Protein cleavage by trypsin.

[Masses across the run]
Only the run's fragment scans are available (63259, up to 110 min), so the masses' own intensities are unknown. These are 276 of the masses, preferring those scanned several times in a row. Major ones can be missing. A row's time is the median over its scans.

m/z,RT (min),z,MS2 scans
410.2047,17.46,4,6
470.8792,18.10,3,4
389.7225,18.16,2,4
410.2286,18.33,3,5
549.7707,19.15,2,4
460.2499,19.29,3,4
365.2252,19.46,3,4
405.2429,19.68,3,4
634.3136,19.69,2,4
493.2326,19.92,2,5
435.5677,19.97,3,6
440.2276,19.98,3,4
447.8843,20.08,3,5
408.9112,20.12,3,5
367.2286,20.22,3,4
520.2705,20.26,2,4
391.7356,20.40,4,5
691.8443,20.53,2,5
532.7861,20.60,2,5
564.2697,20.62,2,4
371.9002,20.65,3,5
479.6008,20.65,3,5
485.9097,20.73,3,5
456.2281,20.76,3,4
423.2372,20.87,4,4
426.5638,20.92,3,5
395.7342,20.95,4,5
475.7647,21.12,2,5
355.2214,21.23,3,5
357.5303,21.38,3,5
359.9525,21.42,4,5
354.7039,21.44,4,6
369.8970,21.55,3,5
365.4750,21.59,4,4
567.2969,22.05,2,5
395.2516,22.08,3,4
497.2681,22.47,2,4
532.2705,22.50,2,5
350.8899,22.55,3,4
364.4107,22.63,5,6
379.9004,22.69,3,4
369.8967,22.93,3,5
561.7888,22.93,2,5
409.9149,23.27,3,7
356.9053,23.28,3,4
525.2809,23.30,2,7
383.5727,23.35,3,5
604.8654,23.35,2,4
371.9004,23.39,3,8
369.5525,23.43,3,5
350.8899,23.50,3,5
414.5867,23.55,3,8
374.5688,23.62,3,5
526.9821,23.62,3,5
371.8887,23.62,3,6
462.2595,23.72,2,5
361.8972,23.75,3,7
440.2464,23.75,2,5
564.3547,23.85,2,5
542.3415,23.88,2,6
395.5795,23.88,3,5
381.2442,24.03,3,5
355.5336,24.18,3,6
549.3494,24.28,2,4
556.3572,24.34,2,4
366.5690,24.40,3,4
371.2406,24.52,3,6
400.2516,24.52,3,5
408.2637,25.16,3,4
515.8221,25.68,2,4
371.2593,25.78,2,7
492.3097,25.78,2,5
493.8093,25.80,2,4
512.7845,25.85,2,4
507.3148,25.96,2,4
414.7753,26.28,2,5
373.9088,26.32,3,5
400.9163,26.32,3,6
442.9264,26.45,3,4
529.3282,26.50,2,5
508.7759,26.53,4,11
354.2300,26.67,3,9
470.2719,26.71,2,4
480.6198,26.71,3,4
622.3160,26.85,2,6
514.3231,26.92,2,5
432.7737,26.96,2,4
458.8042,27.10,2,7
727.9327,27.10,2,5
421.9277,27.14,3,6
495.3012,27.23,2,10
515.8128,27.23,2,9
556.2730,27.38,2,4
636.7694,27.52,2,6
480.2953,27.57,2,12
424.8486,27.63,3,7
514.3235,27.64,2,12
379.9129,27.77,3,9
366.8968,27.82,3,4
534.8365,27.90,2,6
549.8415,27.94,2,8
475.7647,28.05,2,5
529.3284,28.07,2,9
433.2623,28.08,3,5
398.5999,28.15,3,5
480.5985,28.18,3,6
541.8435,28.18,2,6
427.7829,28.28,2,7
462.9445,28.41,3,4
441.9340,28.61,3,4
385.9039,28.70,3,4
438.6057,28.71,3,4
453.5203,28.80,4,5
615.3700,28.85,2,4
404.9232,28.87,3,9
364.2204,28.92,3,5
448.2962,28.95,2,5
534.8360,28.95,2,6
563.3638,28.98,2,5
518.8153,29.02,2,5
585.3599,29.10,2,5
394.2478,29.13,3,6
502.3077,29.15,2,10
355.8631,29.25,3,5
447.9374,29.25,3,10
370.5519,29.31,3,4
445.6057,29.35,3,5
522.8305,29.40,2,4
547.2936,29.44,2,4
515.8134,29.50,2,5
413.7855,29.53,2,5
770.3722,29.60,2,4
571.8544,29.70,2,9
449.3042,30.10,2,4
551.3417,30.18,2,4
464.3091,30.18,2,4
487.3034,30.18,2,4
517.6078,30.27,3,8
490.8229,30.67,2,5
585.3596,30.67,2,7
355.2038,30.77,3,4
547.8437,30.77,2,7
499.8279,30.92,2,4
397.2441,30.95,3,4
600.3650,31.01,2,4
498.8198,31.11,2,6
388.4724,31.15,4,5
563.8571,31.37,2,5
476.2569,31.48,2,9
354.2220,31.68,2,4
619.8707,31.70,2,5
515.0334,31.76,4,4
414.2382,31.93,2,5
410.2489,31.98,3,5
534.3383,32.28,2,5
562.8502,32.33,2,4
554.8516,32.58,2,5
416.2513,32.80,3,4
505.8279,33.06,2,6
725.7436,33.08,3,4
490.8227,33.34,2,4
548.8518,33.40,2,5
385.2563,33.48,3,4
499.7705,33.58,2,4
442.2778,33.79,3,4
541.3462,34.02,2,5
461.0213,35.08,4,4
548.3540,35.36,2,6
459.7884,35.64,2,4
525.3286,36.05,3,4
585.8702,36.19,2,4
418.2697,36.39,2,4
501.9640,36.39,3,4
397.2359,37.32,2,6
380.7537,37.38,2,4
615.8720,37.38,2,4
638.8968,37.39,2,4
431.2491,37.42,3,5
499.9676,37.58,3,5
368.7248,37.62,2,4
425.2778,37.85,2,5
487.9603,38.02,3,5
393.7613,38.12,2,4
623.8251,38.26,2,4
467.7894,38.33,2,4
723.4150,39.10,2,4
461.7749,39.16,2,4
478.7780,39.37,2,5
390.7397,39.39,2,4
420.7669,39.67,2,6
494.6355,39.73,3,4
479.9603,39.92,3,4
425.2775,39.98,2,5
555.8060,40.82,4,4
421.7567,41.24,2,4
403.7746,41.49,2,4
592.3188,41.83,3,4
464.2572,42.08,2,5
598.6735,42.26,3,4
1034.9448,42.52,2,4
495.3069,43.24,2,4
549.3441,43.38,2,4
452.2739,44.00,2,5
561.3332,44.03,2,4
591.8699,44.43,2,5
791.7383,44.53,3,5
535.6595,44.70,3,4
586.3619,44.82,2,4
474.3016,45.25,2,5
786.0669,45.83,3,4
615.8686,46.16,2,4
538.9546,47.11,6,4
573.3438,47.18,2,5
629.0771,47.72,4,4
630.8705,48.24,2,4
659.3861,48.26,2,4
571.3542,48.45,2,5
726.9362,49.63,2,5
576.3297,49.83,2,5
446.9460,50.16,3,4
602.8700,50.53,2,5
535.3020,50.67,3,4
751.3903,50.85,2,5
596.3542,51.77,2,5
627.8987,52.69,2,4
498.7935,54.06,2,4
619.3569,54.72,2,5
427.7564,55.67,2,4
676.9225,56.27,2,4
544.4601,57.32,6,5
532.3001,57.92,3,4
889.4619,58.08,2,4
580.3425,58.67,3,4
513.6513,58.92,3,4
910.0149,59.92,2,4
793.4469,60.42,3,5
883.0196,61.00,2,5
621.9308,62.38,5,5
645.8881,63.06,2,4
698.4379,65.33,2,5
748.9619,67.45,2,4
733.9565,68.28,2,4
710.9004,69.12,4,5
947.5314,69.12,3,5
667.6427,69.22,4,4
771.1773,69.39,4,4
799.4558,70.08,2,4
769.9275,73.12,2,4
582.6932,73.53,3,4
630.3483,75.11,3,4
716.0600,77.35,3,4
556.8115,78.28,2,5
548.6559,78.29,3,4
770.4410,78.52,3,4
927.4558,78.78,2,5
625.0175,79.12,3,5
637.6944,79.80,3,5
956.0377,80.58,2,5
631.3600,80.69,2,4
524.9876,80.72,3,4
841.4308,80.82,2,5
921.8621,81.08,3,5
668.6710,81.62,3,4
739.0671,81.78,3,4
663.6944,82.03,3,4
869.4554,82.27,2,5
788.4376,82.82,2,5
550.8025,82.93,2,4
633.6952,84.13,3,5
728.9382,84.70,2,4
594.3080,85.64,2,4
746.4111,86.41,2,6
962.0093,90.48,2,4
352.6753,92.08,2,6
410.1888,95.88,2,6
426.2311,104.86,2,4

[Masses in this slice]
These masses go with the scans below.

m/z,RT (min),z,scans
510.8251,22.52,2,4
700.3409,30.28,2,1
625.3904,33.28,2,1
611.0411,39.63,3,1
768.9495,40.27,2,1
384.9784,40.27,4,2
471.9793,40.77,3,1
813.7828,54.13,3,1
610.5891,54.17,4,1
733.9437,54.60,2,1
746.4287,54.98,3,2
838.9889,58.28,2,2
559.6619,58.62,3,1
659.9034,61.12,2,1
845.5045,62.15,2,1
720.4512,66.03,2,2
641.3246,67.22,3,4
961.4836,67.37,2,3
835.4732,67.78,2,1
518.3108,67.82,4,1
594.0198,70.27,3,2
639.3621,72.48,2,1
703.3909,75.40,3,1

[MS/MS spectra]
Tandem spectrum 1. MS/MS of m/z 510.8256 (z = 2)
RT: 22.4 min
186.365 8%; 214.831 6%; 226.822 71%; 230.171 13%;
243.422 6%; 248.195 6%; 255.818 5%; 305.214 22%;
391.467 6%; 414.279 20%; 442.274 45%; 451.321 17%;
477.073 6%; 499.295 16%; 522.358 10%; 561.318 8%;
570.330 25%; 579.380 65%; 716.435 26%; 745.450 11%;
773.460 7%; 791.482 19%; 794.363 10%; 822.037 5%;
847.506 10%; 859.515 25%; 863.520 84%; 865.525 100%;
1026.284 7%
Annotation: none made
Call: not identified

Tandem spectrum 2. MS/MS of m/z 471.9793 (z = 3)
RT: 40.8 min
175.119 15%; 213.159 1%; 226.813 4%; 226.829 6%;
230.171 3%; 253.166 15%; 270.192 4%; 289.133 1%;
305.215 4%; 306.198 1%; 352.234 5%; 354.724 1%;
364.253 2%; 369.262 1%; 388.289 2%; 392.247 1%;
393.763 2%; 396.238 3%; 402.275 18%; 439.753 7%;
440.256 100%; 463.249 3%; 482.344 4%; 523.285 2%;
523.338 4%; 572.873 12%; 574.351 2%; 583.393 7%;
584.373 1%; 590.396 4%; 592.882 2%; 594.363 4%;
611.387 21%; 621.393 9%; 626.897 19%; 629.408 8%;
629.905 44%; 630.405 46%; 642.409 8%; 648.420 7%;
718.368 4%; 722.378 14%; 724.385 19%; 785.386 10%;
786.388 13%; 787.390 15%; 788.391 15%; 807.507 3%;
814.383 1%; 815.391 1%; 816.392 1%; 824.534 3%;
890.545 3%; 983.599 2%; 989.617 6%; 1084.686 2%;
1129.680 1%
Annotation:
- y1+, 175.12
- y4++, 402.28
- y6++, 523.34
- y7++, 572.87
- b2+, 270.19
- b3+, 369.26
- b4+, 482.34
- b5+, 611.39
- b5++, 306.20
- b6++, 354.72
- b7+, 807.51
- y2-NH3+, 590.40
- y4-NH3++, 393.76
- y8-NH3++, 642.41
- b2-NH3+, 253.17
- b3-NH3+, 352.23
- b5-NH3+, 594.36
- a5+, 583.39
- whole tag, 305.22
Call: IRVIEPVK[TMTpro]R
Assignment confidence: secure

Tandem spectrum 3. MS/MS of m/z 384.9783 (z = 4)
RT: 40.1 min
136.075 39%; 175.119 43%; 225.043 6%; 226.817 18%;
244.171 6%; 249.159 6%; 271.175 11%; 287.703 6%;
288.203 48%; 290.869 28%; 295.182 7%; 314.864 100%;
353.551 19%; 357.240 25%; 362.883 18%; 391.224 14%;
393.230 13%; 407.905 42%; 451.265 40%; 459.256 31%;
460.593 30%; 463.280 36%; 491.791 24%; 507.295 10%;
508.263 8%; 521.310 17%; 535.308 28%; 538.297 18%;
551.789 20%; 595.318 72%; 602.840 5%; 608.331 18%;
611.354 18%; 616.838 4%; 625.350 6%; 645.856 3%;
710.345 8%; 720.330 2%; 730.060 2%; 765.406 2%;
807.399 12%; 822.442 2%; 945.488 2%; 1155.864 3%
Annotation:
- y1+, 175.12
- y2+, 288.20
- y3+, 451.27
- y4+, 538.30
- y5+, 595.32
- y6+, 710.35
- y7+, 807.40
- b2++, 287.70
- b3+++, 244.17
- b5+++, 314.86
- b7+++, 362.88
- b8++, 625.35
- y2-NH3+, 271.18
- y8-H2O+, 945.49
- y9-NH3++, 551.79
- b3-NH3++, 357.24
- b5-NH3++, 463.28
- b6-NH3++, 491.79
- b7-NH3++, 535.31
- b8-NH3++, 616.84
- Imm-Y, 136.08
Call: [TMTpro]-LRRPDGSYIR
Assignment confidence: secure

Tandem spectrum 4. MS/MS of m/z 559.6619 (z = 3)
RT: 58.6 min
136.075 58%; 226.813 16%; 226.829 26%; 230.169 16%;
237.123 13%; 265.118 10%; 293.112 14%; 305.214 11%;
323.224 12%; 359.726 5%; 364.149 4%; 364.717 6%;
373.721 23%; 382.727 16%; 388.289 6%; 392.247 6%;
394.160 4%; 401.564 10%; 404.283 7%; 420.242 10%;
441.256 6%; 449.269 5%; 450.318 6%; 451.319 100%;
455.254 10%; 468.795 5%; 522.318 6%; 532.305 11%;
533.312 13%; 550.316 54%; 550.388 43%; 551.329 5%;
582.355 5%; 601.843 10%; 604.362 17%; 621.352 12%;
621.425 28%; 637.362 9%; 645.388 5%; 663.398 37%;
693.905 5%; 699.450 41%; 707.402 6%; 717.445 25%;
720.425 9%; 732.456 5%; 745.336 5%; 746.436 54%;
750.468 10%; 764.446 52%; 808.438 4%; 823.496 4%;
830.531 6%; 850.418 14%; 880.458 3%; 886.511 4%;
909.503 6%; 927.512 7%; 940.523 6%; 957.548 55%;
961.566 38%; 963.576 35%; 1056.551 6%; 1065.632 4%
Annotation:
- y1+, 451.32
- y2+, 550.39
- y3+, 621.43
- y4+, 750.47
- b1+, 392.25
- b2+, 449.27
- b3+, 550.32
- b4+, 663.40
- b5+, 764.45
- b6+, 927.51
- b7+, 1056.55
- y4-H2O+, 732.46
- b3-H2O+, 532.31
- b4-H2O+, 645.39
- b5-H2O+, 746.44
- b6-H2O+, 909.50
- a3+, 522.32
- TY-CO internal, 237.12
- TY internal, 265.12
- YE internal, 293.11
- YEA internal, 364.15
- TYE internal, 394.16
- Imm-Y, 136.08
- whole tag, 305.21
Call: [TMTpro]-SGTLTYEAVK[TMTpro]
Assignment confidence: secure

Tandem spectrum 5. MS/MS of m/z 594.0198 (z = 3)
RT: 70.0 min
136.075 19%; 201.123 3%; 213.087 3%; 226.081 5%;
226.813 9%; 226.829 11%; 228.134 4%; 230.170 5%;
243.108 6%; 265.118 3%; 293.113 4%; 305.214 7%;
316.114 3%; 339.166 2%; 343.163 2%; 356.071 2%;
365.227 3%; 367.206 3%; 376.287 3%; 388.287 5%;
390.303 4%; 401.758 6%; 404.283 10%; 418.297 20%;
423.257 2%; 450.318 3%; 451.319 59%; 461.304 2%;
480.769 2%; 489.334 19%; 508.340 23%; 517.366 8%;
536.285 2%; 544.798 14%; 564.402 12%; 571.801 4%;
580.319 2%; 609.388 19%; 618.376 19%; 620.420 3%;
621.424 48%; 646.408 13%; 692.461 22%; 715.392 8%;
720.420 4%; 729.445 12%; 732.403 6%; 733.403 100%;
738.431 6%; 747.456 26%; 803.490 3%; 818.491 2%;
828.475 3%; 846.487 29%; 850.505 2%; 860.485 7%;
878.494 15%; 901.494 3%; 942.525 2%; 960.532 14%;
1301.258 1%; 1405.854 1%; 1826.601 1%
Annotation:
- y1+, 451.32
- y2+, 564.40
- y3+, 621.42
- y4+, 692.46
- b1+, 418.30
- b2+, 489.33
- b3+, 618.38
- b4+, 733.40
- b5+, 846.49
- b6+, 960.53
- y5-NH3+, 803.49
- b4-H2O+, 715.39
- b5-H2O+, 828.48
- b6-H2O+, 942.53
- a1+, 390.30
- a5+, 818.49
- LN internal, 228.13
- NQ internal, 243.11
- AED internal, 316.11
- DLN internal, 343.16
- whole tag, 305.21
Call: [TMTpro]-LAEDLNQAGLK[TMTpro]
Assignment confidence: secure
Another precursor seems to contribute: [TMTpro]-VIETMYETGK[TMTpro], charge 3, m/z 593.67; its peaks: y2+ 508.34, b2+ 517.37, y3+ 609.39, b3+ 646.41, y4+ 738.43, b4+ 747.46, b5+ 878.49, y5+ 901.49

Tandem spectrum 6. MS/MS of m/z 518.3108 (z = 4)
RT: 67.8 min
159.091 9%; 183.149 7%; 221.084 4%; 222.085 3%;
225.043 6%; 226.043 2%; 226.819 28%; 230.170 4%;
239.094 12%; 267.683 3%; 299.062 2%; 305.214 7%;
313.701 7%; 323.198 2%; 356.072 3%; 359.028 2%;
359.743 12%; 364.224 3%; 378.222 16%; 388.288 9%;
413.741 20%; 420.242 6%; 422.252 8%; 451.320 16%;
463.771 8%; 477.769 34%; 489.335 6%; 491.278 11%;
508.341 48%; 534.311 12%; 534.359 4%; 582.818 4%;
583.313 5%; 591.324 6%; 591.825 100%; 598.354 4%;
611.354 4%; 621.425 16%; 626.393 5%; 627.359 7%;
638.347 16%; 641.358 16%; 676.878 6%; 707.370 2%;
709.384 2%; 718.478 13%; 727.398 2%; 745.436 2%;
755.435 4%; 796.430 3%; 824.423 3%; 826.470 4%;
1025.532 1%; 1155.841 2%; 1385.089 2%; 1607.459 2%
Annotation:
- y1+, 451.32
- y2+, 508.34
- y3+, 621.43
- y4+, 718.48
- y4++, 359.74
- b2+, 489.34
- b3+, 626.39
- b3++, 313.70
- b4+, 755.44
- b4++, 378.22
- b5+, 826.47
- b5++, 413.74
- b6++, 477.77
- b7++, 534.31
- b8++, 591.83
- b9++, 641.36
- b10++, 676.88
- b8-H2O++, 582.82
- b8-NH3++, 583.31
- whole tag, 305.21
Call: [TMTpro]-LAHEAQLDVAPLGK[TMTpro]
Assignment confidence: secure

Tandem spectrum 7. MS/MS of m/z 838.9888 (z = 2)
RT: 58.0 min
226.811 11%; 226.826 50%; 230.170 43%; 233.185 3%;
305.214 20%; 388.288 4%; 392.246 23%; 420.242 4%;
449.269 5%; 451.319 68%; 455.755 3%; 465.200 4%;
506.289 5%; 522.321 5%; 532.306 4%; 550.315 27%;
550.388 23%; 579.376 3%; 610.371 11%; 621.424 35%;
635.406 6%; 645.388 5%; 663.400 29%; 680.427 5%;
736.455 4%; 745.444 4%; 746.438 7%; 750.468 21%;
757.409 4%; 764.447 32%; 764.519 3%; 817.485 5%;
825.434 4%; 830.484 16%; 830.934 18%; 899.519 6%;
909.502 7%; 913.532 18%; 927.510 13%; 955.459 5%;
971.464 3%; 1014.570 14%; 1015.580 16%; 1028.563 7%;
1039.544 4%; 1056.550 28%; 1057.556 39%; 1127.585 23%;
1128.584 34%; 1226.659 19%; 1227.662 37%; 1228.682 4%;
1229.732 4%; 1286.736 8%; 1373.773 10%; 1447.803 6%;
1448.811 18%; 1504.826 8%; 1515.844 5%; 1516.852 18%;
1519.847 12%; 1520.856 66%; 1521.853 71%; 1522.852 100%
Same neutral mass as scan 4, in a different charge state. Shared peaks include that scan's b4+, b5+, b6+, b7+, y1+, y2+, y3+ and y4+.
Annotation:
- y1+, 451.32
- y2+, 550.39
- y3+, 621.42
- y4+, 750.47
- y5+, 913.53
- y6+, 1014.57
- b1+, 392.25
- b2+, 449.27
- b3+, 550.32
- b4+, 663.40
- b5+, 764.45
- b6+, 927.51
- b7+, 1056.55
- b8+, 1127.59
- b9+, 1226.66
- b3-H2O+, 532.31
- b4-H2O+, 645.39
- b5-H2O+, 746.44
- b6-H2O+, 909.50
- a3+, 522.32
- a4+, 635.41
- a5+, 736.46
- a6+, 899.52
- a7+, 1028.56
- TYEA internal, 465.20
- whole tag, 305.21
- y6+ 13C, 1015.58
Call: [TMTpro]-SGTLTYEAVK[TMTpro]
Assignment confidence: secure

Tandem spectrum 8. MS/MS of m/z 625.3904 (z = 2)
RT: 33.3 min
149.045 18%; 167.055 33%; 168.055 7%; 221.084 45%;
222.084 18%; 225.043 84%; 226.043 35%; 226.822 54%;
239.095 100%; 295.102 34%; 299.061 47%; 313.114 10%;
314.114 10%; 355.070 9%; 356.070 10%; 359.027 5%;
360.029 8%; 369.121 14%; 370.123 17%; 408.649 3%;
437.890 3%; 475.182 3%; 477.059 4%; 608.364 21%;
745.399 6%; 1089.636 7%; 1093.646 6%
Annotation: none made
Call: unassigned

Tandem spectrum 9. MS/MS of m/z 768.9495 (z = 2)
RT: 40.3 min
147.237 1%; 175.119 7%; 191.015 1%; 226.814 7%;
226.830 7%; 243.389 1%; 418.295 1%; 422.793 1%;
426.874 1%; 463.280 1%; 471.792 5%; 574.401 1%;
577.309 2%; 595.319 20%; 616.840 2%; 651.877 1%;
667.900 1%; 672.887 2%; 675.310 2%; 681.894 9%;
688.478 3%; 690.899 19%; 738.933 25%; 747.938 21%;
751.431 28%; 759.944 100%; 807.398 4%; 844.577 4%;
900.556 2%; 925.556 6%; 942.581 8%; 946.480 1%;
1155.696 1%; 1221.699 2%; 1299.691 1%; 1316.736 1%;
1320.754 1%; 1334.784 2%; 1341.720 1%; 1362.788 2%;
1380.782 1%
The same neutral mass as scan 3, in a different charge state and at about the same time. Recurring here: scan 3's y1+, y5+ and y7+.
Annotation:
- y1+, 175.12
- y5+, 595.32
- y7+, 807.40
- b1+, 418.30
- b2+, 574.40
- b5+, 942.58
- b5++, 471.79
- b9+, 1362.79
- b9++, 681.89
- y5-H2O+, 577.31
- y8-NH3+, 946.48
- b5-NH3+, 925.56
- b5-NH3++, 463.28
- b8-NH3++, 616.84
- b9-H2O++, 672.89
- a9+, 1334.78
- prec-H2O++, 759.94
Call: [TMTpro]-LRRPDGSYIR
Assignment confidence: secure

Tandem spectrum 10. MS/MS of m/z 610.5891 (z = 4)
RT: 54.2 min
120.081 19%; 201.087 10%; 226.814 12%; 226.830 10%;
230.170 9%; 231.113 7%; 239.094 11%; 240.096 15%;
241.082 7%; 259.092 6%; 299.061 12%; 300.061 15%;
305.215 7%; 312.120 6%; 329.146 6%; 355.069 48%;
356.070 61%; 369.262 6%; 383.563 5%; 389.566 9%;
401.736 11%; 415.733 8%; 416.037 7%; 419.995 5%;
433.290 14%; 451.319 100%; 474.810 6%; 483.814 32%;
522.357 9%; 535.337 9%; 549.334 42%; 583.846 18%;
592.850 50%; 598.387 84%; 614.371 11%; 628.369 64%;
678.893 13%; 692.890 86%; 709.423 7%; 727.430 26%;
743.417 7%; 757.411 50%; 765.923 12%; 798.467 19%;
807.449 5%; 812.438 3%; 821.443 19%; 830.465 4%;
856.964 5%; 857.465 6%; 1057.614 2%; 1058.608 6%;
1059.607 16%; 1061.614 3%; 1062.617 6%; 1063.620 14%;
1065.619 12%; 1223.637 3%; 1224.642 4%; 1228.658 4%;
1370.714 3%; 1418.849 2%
Annotation:
- y1+, 451.32
- y2+, 598.39
- y3+, 727.43
- y4+, 798.47
- b1++, 369.26
- b2++, 433.29
- b3++, 483.81
- b4++, 549.33
- b5++, 592.85
- b6++, 628.37
- b7++, 692.89
- b8++, 757.41
- b9++, 821.44
- b10++, 856.96
- y3-H2O+, 709.42
- b3-H2O++, 474.81
- b5-H2O++, 583.85
- b9-H2O++, 812.44
- AE internal, 201.09
- EE-H2O internal, 241.08
- EE internal, 259.09
- EQA internal, 329.15
- Imm-F, 120.08
- whole tag, 305.22
- b10++ 13C, 857.47
Call: [TMTpro]-K[TMTpro]QTMSAEEQAEFK[TMTpro]
Assignment confidence: secure

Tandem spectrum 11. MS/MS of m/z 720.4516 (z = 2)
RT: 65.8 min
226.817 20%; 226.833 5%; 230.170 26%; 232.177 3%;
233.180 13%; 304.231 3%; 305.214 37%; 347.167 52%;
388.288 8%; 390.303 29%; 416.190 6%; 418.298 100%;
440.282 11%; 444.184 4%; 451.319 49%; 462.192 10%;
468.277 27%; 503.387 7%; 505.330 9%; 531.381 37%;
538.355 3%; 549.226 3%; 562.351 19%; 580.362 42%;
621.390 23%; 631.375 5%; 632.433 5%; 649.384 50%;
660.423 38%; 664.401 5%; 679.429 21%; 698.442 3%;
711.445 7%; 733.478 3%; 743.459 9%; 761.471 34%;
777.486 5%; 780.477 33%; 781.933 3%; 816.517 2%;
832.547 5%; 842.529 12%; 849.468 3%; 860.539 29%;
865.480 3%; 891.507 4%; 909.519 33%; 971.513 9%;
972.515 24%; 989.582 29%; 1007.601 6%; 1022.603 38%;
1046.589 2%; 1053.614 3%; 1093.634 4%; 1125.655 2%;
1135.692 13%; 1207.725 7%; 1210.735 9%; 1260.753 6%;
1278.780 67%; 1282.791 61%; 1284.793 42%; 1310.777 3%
Annotation:
- y1+, 451.32
- y2+, 580.36
- y3+, 679.43
- y4+, 780.48
- y5+, 909.52
- y6+, 1022.60
- b1+, 418.30
- b2+, 531.38
- b3+, 660.42
- b4+, 761.47
- b5+, 860.54
- b6+, 989.58
- y2-H2O+, 562.35
- y5-H2O+, 891.51
- b4-H2O+, 743.46
- b5-H2O+, 842.53
- a1+, 390.30
- a2+, 503.39
- a3+, 632.43
- a4+, 733.48
- a5+, 832.55
- prec-H2O++, 711.45
- whole tag, 305.21
Call: [TMTpro]-LIETVEK[TMTpro]
Assignment confidence: probable

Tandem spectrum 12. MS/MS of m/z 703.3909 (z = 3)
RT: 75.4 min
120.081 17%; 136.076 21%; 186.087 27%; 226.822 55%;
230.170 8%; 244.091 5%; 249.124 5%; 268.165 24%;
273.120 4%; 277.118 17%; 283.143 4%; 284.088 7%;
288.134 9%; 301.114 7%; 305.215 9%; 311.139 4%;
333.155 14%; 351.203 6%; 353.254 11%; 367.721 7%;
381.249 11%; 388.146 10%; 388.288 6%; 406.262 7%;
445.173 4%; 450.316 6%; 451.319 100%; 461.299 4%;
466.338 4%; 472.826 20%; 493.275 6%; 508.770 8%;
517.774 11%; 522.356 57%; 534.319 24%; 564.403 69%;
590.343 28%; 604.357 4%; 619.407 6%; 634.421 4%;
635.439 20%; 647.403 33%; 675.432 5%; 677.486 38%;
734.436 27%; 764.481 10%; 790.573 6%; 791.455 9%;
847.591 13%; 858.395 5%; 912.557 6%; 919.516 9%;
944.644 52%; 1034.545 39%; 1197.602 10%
Annotation:
- y1+, 451.32
- y2+, 522.36
- y3+, 635.44
- y4+, 764.48
- b1+, 406.26
- b2+, 534.32
- b3+, 647.40
- b4+, 734.44
- b5+, 791.46
- b6+, 919.52
- b7+, 1034.55
- b8+, 1197.60
- a3+, 619.41
- GQ internal, 186.09
- QD internal, 244.09
- FE-CO internal, 249.12
- SGQ internal, 273.12
- FE internal, 277.12
- YF-CO internal, 283.14
- GQD internal, 301.11
- YF internal, 311.14
- SGQD internal, 388.15
- Imm-F, 120.08
- Imm-Y, 136.08
- whole tag, 305.22
Call: [TMTpro]-TQLSGQDYFELAK[TMTpro]
Assignment confidence: secure

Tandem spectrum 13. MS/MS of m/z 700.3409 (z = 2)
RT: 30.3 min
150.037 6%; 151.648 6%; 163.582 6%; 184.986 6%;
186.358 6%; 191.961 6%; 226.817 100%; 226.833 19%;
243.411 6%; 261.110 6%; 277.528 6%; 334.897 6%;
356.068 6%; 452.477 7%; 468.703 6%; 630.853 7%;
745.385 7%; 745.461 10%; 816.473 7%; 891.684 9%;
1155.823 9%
Annotation: none made
Call: not identified

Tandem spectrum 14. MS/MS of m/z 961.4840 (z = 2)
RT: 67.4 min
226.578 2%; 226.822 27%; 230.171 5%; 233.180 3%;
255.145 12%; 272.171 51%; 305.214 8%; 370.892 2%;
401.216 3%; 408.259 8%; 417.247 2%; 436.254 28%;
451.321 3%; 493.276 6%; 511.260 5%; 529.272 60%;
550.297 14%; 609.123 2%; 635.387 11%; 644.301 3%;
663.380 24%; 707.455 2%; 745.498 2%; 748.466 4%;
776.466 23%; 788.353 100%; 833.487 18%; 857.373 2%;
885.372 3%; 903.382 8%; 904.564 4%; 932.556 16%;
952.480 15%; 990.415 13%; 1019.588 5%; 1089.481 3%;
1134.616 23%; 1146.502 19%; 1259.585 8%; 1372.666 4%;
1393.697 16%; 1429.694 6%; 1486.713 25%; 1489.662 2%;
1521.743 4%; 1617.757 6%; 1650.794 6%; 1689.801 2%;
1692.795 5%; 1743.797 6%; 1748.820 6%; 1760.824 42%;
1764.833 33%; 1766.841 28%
Annotation:
- y2+, 272.17
- y3+, 401.22
- y4+, 529.27
- y5+, 644.30
- y7+, 788.35
- y8+, 903.38
- y9+, 990.42
- y10+, 1089.48
- y11+, 1146.50
- y12+, 1259.59
- y13+, 1372.67
- y14+, 1429.69
- y15+, 1486.71
- b1+, 436.25
- b2+, 493.28
- b3+, 550.30
- b4+, 663.38
- b5+, 776.47
- b6+, 833.49
- b7+, 932.56
- b8+, 1019.59
- b9+, 1134.62
- b12+, 1393.70
- b13+, 1521.74
- b14+, 1650.79
- y2-NH3+, 255.15
- y4-H2O+, 511.26
- y8-H2O+, 885.37
- a1+, 408.26
- a4+, 635.39
- a5+, 748.47
- a7+, 904.56
- prec-H2O++, 952.48
- whole tag, 305.21
Call: [TMTpro]-MGGLLGVSN[Deamidated]GSDQEPR
Assignment confidence: secure

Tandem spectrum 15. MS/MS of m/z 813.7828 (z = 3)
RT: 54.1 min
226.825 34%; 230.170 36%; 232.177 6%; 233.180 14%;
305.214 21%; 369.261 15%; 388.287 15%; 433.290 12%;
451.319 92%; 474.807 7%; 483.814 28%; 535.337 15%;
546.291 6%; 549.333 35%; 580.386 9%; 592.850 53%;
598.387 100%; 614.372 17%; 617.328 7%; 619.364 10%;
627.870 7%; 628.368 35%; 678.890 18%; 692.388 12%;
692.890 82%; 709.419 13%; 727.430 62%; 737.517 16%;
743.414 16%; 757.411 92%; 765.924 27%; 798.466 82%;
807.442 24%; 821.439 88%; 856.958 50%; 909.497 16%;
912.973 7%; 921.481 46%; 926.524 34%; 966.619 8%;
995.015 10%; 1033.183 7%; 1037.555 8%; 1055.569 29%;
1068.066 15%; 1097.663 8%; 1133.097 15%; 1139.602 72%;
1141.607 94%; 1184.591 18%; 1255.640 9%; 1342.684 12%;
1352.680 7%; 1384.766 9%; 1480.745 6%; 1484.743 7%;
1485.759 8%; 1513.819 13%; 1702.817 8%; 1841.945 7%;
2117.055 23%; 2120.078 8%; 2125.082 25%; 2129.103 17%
The same neutral mass as scan 10, at another charge and at about the same time. The peaks in common include that scan's b7++, b8++, b9++, b10++, y1+, y2+, y3+ and y4+.
Annotation:
- y1+, 451.32
- y2+, 598.39
- y3+, 727.43
- y4+, 798.47
- y5+, 926.52
- y6+, 1055.57
- y8+, 1255.64
- y9+, 1342.68
- y12+, 1702.82
- b1+, 737.52
- b1++, 369.26
- b2++, 433.29
- b3+, 966.62
- b3++, 483.81
- b4+, 1097.66
- b4++, 549.33
- b5++, 592.85
- b6++, 628.37
- b7+, 1384.77
- b7++, 692.89
- b8+, 1513.82
- b8++, 757.41
- b9++, 821.44
- b10++, 856.96
- b11+, 1841.95
- b11++, 921.48
- b12++, 995.02
- y3-H2O+, 709.42
- y5-NH3+, 909.50
- y6-H2O+, 1037.56
- b3-H2O++, 474.81
- b6-H2O++, 619.36
- b11-NH3++, 912.97
- whole tag, 305.21
Call: [TMTpro]-K[TMTpro]QTMSAEEQAEFK[TMTpro]
Assignment confidence: secure

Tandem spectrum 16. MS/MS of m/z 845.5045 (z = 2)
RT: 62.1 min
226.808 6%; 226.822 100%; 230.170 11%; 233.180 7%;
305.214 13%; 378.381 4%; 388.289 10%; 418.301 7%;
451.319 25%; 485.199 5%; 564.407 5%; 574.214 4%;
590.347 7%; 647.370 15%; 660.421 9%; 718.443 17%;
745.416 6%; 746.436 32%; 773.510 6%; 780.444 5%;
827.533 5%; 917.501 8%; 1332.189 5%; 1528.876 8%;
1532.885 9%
Annotation:
- y1+, 451.32
- y4+, 780.44
- y5+, 917.50
- b1+, 418.30
- b3+, 660.42
- b4+, 773.51
- whole tag, 305.21
Call: [TMTpro]-LEIIHAEEK[TMTpro]
Assignment confidence: secure

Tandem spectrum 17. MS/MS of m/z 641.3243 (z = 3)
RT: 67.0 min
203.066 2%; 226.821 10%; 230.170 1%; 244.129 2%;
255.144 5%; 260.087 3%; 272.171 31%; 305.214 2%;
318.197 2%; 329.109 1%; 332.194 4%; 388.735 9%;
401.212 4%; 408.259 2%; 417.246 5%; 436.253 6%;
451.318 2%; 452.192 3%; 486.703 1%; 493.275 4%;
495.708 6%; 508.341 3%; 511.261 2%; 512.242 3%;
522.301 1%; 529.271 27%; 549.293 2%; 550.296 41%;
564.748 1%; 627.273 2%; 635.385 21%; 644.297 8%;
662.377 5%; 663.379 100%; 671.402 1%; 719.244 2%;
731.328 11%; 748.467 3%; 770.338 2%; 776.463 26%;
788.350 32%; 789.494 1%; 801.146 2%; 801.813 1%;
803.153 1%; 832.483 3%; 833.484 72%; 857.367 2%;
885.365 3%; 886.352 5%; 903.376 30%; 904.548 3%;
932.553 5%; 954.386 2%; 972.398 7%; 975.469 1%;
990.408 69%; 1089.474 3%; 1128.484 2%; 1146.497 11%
The same neutral mass as scan 14, at another charge and at about the same time. The peaks in common include scan 14's y3+, y4+, y5+, y7+, y8+, y9+, y10+ and y11+.
Annotation:
- y2+, 272.17
- y3+, 401.21
- y4+, 529.27
- y5+, 644.30
- y6+, 731.33
- y7+, 788.35
- y8+, 903.38
- y8++, 452.19
- y9+, 990.41
- y9++, 495.71
- y10+, 1089.47
- y11+, 1146.50
- b1+, 436.25
- b2+, 493.28
- b3+, 550.30
- b4+, 663.38
- b5+, 776.46
- b6+, 833.48
- b7+, 932.55
- y2-NH3+, 255.14
- y4-H2O+, 511.26
- y4-NH3+, 512.24
- y5-NH3+, 627.27
- y7-H2O+, 770.34
- y8-H2O+, 885.37
- y8-NH3+, 886.35
- y9-H2O+, 972.40
- y9-H2O++, 486.70
- y11-H2O+, 1128.48
- y11-H2O++, 564.75
- a1+, 408.26
- a3+, 522.30
- a4+, 635.39
- a5+, 748.47
- SN[Deamidated] internal, 203.07
- GVS internal, 244.13
- SN[Deamidated]G internal, 260.09
- whole tag, 305.21
Call: [TMTpro]-MGGLLGVSN[Deamidated]GSDQEPR
Assignment confidence: secure

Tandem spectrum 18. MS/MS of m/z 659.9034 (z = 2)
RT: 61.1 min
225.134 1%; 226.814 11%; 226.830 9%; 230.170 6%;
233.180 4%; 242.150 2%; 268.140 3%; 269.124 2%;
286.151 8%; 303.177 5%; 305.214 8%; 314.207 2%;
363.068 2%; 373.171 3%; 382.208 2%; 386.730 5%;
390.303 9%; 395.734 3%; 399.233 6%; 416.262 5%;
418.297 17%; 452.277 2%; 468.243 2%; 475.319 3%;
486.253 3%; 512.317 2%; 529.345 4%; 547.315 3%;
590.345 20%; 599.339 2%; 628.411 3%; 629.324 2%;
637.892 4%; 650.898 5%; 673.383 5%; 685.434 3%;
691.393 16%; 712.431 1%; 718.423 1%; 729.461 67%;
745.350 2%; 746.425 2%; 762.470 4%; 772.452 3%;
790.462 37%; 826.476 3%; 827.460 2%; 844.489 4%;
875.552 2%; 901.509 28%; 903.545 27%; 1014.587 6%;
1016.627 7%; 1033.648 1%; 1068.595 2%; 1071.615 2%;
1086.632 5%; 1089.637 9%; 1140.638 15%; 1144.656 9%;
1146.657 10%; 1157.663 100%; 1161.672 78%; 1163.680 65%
Annotation:
- y2+, 303.18
- y3+, 416.26
- y4+, 529.35
- y5+, 628.41
- y6+, 729.46
- y7+, 844.49
- y8+, 901.51
- b1+, 418.30
- b2+, 475.32
- b3+, 590.35
- b4+, 691.39
- b5+, 790.46
- b6+, 903.55
- b7+, 1016.63
- y2-NH3+, 286.15
- y3-NH3+, 399.23
- y4-NH3+, 512.32
- y6-NH3+, 712.43
- y7-H2O+, 826.48
- y7-NH3+, 827.46
- b4-H2O+, 673.38
- b5-H2O+, 772.45
- a1+, 390.30
- a5+, 762.47
- a6+, 875.55
- prec-H2O++, 650.90
- IQ internal, 242.15
- TVI internal, 314.21
- GDTV internal, 373.17
- whole tag, 305.21
Call: [TMTpro]-IGDTVIIQR
Assignment confidence: secure

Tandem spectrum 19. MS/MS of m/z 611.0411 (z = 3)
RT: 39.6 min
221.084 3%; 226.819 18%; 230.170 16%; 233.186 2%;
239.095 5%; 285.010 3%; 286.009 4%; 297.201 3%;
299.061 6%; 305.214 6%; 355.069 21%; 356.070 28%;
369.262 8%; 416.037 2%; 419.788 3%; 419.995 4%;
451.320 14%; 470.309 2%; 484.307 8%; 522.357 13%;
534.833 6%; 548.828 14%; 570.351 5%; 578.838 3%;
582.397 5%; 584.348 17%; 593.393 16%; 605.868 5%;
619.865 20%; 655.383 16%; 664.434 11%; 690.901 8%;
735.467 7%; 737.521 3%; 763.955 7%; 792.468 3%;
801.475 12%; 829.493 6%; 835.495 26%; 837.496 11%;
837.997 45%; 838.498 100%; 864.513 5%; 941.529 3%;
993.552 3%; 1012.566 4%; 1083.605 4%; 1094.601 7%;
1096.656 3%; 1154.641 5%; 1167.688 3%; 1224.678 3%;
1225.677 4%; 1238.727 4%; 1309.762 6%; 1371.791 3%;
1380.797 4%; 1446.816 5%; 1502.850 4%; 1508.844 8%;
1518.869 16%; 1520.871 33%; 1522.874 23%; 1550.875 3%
Annotation:
- y1+, 451.32
- y2+, 522.36
- y3+, 593.39
- y3++, 297.20
- y4+, 664.43
- y5+, 735.47
- y6+, 864.51
- y7+, 993.55
- y8+, 1094.60
- b1+, 737.52
- b1++, 369.26
- b2++, 419.79
- b3++, 484.31
- b4+, 1096.66
- b4++, 548.83
- b5+, 1167.69
- b5++, 584.35
- b6+, 1238.73
- b6++, 619.87
- b7+, 1309.76
- b7++, 655.38
- b8+, 1380.80
- b8++, 690.90
- whole tag, 305.21
Call: [TMTpro]-K[TMTpro]TEEAAAAK[TMTpro]
Assignment confidence: secure

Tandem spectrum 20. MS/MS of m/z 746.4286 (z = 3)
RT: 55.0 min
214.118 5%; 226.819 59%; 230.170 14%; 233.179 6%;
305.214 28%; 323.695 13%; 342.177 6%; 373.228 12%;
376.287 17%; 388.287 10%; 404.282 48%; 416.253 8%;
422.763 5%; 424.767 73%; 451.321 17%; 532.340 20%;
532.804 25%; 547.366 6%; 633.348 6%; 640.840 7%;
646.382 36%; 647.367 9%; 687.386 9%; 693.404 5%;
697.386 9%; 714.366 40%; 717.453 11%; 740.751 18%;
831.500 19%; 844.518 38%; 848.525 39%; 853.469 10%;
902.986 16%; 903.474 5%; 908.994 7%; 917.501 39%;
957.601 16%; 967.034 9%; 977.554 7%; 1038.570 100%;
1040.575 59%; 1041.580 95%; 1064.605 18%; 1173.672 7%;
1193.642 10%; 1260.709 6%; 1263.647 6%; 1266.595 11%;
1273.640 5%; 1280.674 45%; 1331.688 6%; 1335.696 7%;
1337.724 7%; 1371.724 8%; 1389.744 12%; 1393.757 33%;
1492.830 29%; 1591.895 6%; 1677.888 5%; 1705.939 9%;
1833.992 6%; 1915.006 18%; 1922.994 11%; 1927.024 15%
Annotation:
- y1+, 451.32
- y5+, 848.53
- y5++, 424.77
- y7+, 1064.61
- y7++, 532.80
- y8+, 1193.64
- y9+, 1280.67
- y9++, 640.84
- y10+, 1393.76
- y10++, 697.39
- y11+, 1492.83
- y12+, 1591.90
- y13+, 1705.94
- y13++, 853.47
- y14+, 1833.99
- y14++, 917.50
- b1+, 404.28
- b2+, 532.34
- b3+, 646.38
- b5+, 844.52
- b6+, 957.60
- b8+, 1173.67
- b9+, 1260.71
- b10+, 1389.74
- y5-NH3+, 831.50
- y5-NH3++, 416.25
- y9-NH3+, 1263.65
- y14-NH3++, 908.99
- a1+, 376.29
- prec-NH3+++, 740.75
- NV internal, 214.12
- QNV internal, 342.18
- whole tag, 305.21
Call: [TMTpro]-VQNVVISESEPGSRK[TMTpro]
Assignment confidence: secure

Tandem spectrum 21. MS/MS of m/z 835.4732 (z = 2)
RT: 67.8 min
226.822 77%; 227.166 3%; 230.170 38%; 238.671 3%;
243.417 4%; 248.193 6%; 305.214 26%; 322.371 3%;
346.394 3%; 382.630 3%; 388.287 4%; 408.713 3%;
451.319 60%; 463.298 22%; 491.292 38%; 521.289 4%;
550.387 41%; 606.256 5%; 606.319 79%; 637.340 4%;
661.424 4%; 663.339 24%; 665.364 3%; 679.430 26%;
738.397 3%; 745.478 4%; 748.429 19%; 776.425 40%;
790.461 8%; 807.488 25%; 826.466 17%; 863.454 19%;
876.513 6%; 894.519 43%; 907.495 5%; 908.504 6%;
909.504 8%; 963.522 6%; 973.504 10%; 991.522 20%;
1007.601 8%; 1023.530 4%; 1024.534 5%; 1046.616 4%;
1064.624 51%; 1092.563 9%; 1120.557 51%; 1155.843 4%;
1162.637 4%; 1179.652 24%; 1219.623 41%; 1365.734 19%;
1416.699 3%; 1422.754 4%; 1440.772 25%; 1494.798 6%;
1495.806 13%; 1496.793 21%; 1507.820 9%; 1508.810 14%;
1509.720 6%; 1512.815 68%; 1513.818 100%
Annotation:
- y1+, 451.32
- y2+, 550.39
- y3+, 679.43
- y4+, 807.49
- y5+, 894.52
- y6+, 1007.60
- y7+, 1064.62
- y8+, 1179.65
- b1+, 491.29
- b2+, 606.32
- b3+, 663.34
- b4+, 776.43
- b5+, 863.45
- b6+, 991.52
- b7+, 1120.56
- b8+, 1219.62
- y3-H2O+, 661.42
- y4-NH3+, 790.46
- y5-H2O+, 876.51
- y7-H2O+, 1046.62
- b6-H2O+, 973.50
- a1+, 463.30
- a4+, 748.43
- a6+, 963.52
- a7+, 1092.56
- prec-H2O++, 826.47
- whole tag, 305.21
Call: [TMTpro]-WDGLSQEVK[TMTpro]
Assignment confidence: secure

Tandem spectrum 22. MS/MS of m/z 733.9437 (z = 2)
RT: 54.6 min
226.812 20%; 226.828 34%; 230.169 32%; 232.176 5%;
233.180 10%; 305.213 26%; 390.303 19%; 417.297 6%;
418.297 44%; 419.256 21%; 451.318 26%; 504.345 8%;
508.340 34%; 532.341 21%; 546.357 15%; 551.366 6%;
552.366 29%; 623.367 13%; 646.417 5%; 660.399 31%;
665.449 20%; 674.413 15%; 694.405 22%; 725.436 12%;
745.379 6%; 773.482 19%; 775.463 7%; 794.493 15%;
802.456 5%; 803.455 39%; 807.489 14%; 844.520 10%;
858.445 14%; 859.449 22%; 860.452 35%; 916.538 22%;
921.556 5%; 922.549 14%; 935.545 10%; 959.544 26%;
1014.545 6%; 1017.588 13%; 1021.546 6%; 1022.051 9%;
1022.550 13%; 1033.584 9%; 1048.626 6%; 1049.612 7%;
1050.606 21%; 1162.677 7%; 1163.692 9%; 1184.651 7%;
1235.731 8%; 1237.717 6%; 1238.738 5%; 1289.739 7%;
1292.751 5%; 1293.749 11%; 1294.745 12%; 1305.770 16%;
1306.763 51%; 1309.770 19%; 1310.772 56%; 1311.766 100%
Annotation:
- y1+, 451.32
- y2+, 508.34
- y3+, 623.37
- y4+, 694.41
- y5+, 807.49
- y6+, 935.55
- y7+, 1048.63
- b1+, 419.26
- b2+, 532.34
- b3+, 660.40
- b4+, 773.48
- b5+, 844.52
- b6+, 959.54
- a2+, 504.35
- prec-NH3++, 725.44
- whole tag, 305.21
Call: [TMTpro]-NIQIADGK[TMTpro]
Assignment confidence: secure

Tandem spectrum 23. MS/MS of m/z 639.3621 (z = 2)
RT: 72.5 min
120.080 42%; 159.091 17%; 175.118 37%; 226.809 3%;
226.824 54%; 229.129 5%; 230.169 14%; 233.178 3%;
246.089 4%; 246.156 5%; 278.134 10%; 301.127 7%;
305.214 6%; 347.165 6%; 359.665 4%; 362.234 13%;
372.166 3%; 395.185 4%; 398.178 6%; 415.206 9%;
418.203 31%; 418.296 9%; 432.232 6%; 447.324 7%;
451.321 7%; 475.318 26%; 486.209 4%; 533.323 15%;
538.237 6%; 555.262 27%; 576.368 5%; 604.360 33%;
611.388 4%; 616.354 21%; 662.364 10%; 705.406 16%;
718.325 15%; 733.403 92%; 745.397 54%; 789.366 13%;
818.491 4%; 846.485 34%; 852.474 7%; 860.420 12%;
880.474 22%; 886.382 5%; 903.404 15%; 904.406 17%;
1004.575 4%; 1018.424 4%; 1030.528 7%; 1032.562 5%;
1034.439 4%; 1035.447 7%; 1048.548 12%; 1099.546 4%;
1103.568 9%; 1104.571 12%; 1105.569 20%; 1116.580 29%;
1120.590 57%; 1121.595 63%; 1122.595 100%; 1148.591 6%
Annotation:
- y1+, 175.12
- y2+, 246.16
- y3+, 432.23
- y5+, 616.35
- y6+, 745.40
- y7+, 860.42
- b1+, 418.30
- b2+, 533.32
- b3+, 662.36
- b4+, 733.40
- b5+, 846.49
- b6+, 1032.56
- y2-NH3+, 229.13
- y3-NH3+, 415.21
- a4+, 705.41
- a5+, 818.49
- a6+, 1004.58
- Imm-W, 159.09
- whole tag, 305.21
Call: [TMTpro]-LDEALWAR
Assignment confidence: secure

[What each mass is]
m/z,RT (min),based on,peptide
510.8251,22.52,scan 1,unassigned
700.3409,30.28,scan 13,unassigned
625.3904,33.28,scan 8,unassigned
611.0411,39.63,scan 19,[TMTpro]-K[TMTpro]TEEAAAAK[TMTpro]
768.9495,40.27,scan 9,[TMTpro]-LRRPDGSYIR
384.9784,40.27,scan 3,[TMTpro]-LRRPDGSYIR
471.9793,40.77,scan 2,IRVIEPVK[TMTpro]R
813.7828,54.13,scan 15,[TMTpro]-K[TMTpro]QTMSAEEQAEFK[TMTpro]
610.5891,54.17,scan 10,[TMTpro]-K[TMTpro]QTMSAEEQAEFK[TMTpro]
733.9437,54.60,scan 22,[TMTpro]-NIQIADGK[TMTpro]
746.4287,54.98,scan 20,[TMTpro]-VQNVVISESEPGSRK[TMTpro]
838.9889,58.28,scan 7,[TMTpro]-SGTLTYEAVK[TMTpro]
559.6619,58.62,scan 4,[TMTpro]-SGTLTYEAVK[TMTpro]
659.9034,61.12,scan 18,[TMTpro]-IGDTVIIQR
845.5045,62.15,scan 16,[TMTpro]-LEIIHAEEK[TMTpro]
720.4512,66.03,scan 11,[TMTpro]-LIETVEK[TMTpro]
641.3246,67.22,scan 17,[TMTpro]-MGGLLGVSN[Deamidated]GSDQEPR
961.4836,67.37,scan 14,[TMTpro]-MGGLLGVSN[Deamidated]GSDQEPR
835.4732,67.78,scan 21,[TMTpro]-WDGLSQEVK[TMTpro]
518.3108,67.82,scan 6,[TMTpro]-LAHEAQLDVAPLGK[TMTpro]
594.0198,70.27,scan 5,[TMTpro]-LAEDLNQAGLK[TMTpro]
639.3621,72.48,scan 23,[TMTpro]-LDEALWAR
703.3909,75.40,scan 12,[TMTpro]-TQLSGQDYFELAK[TMTpro]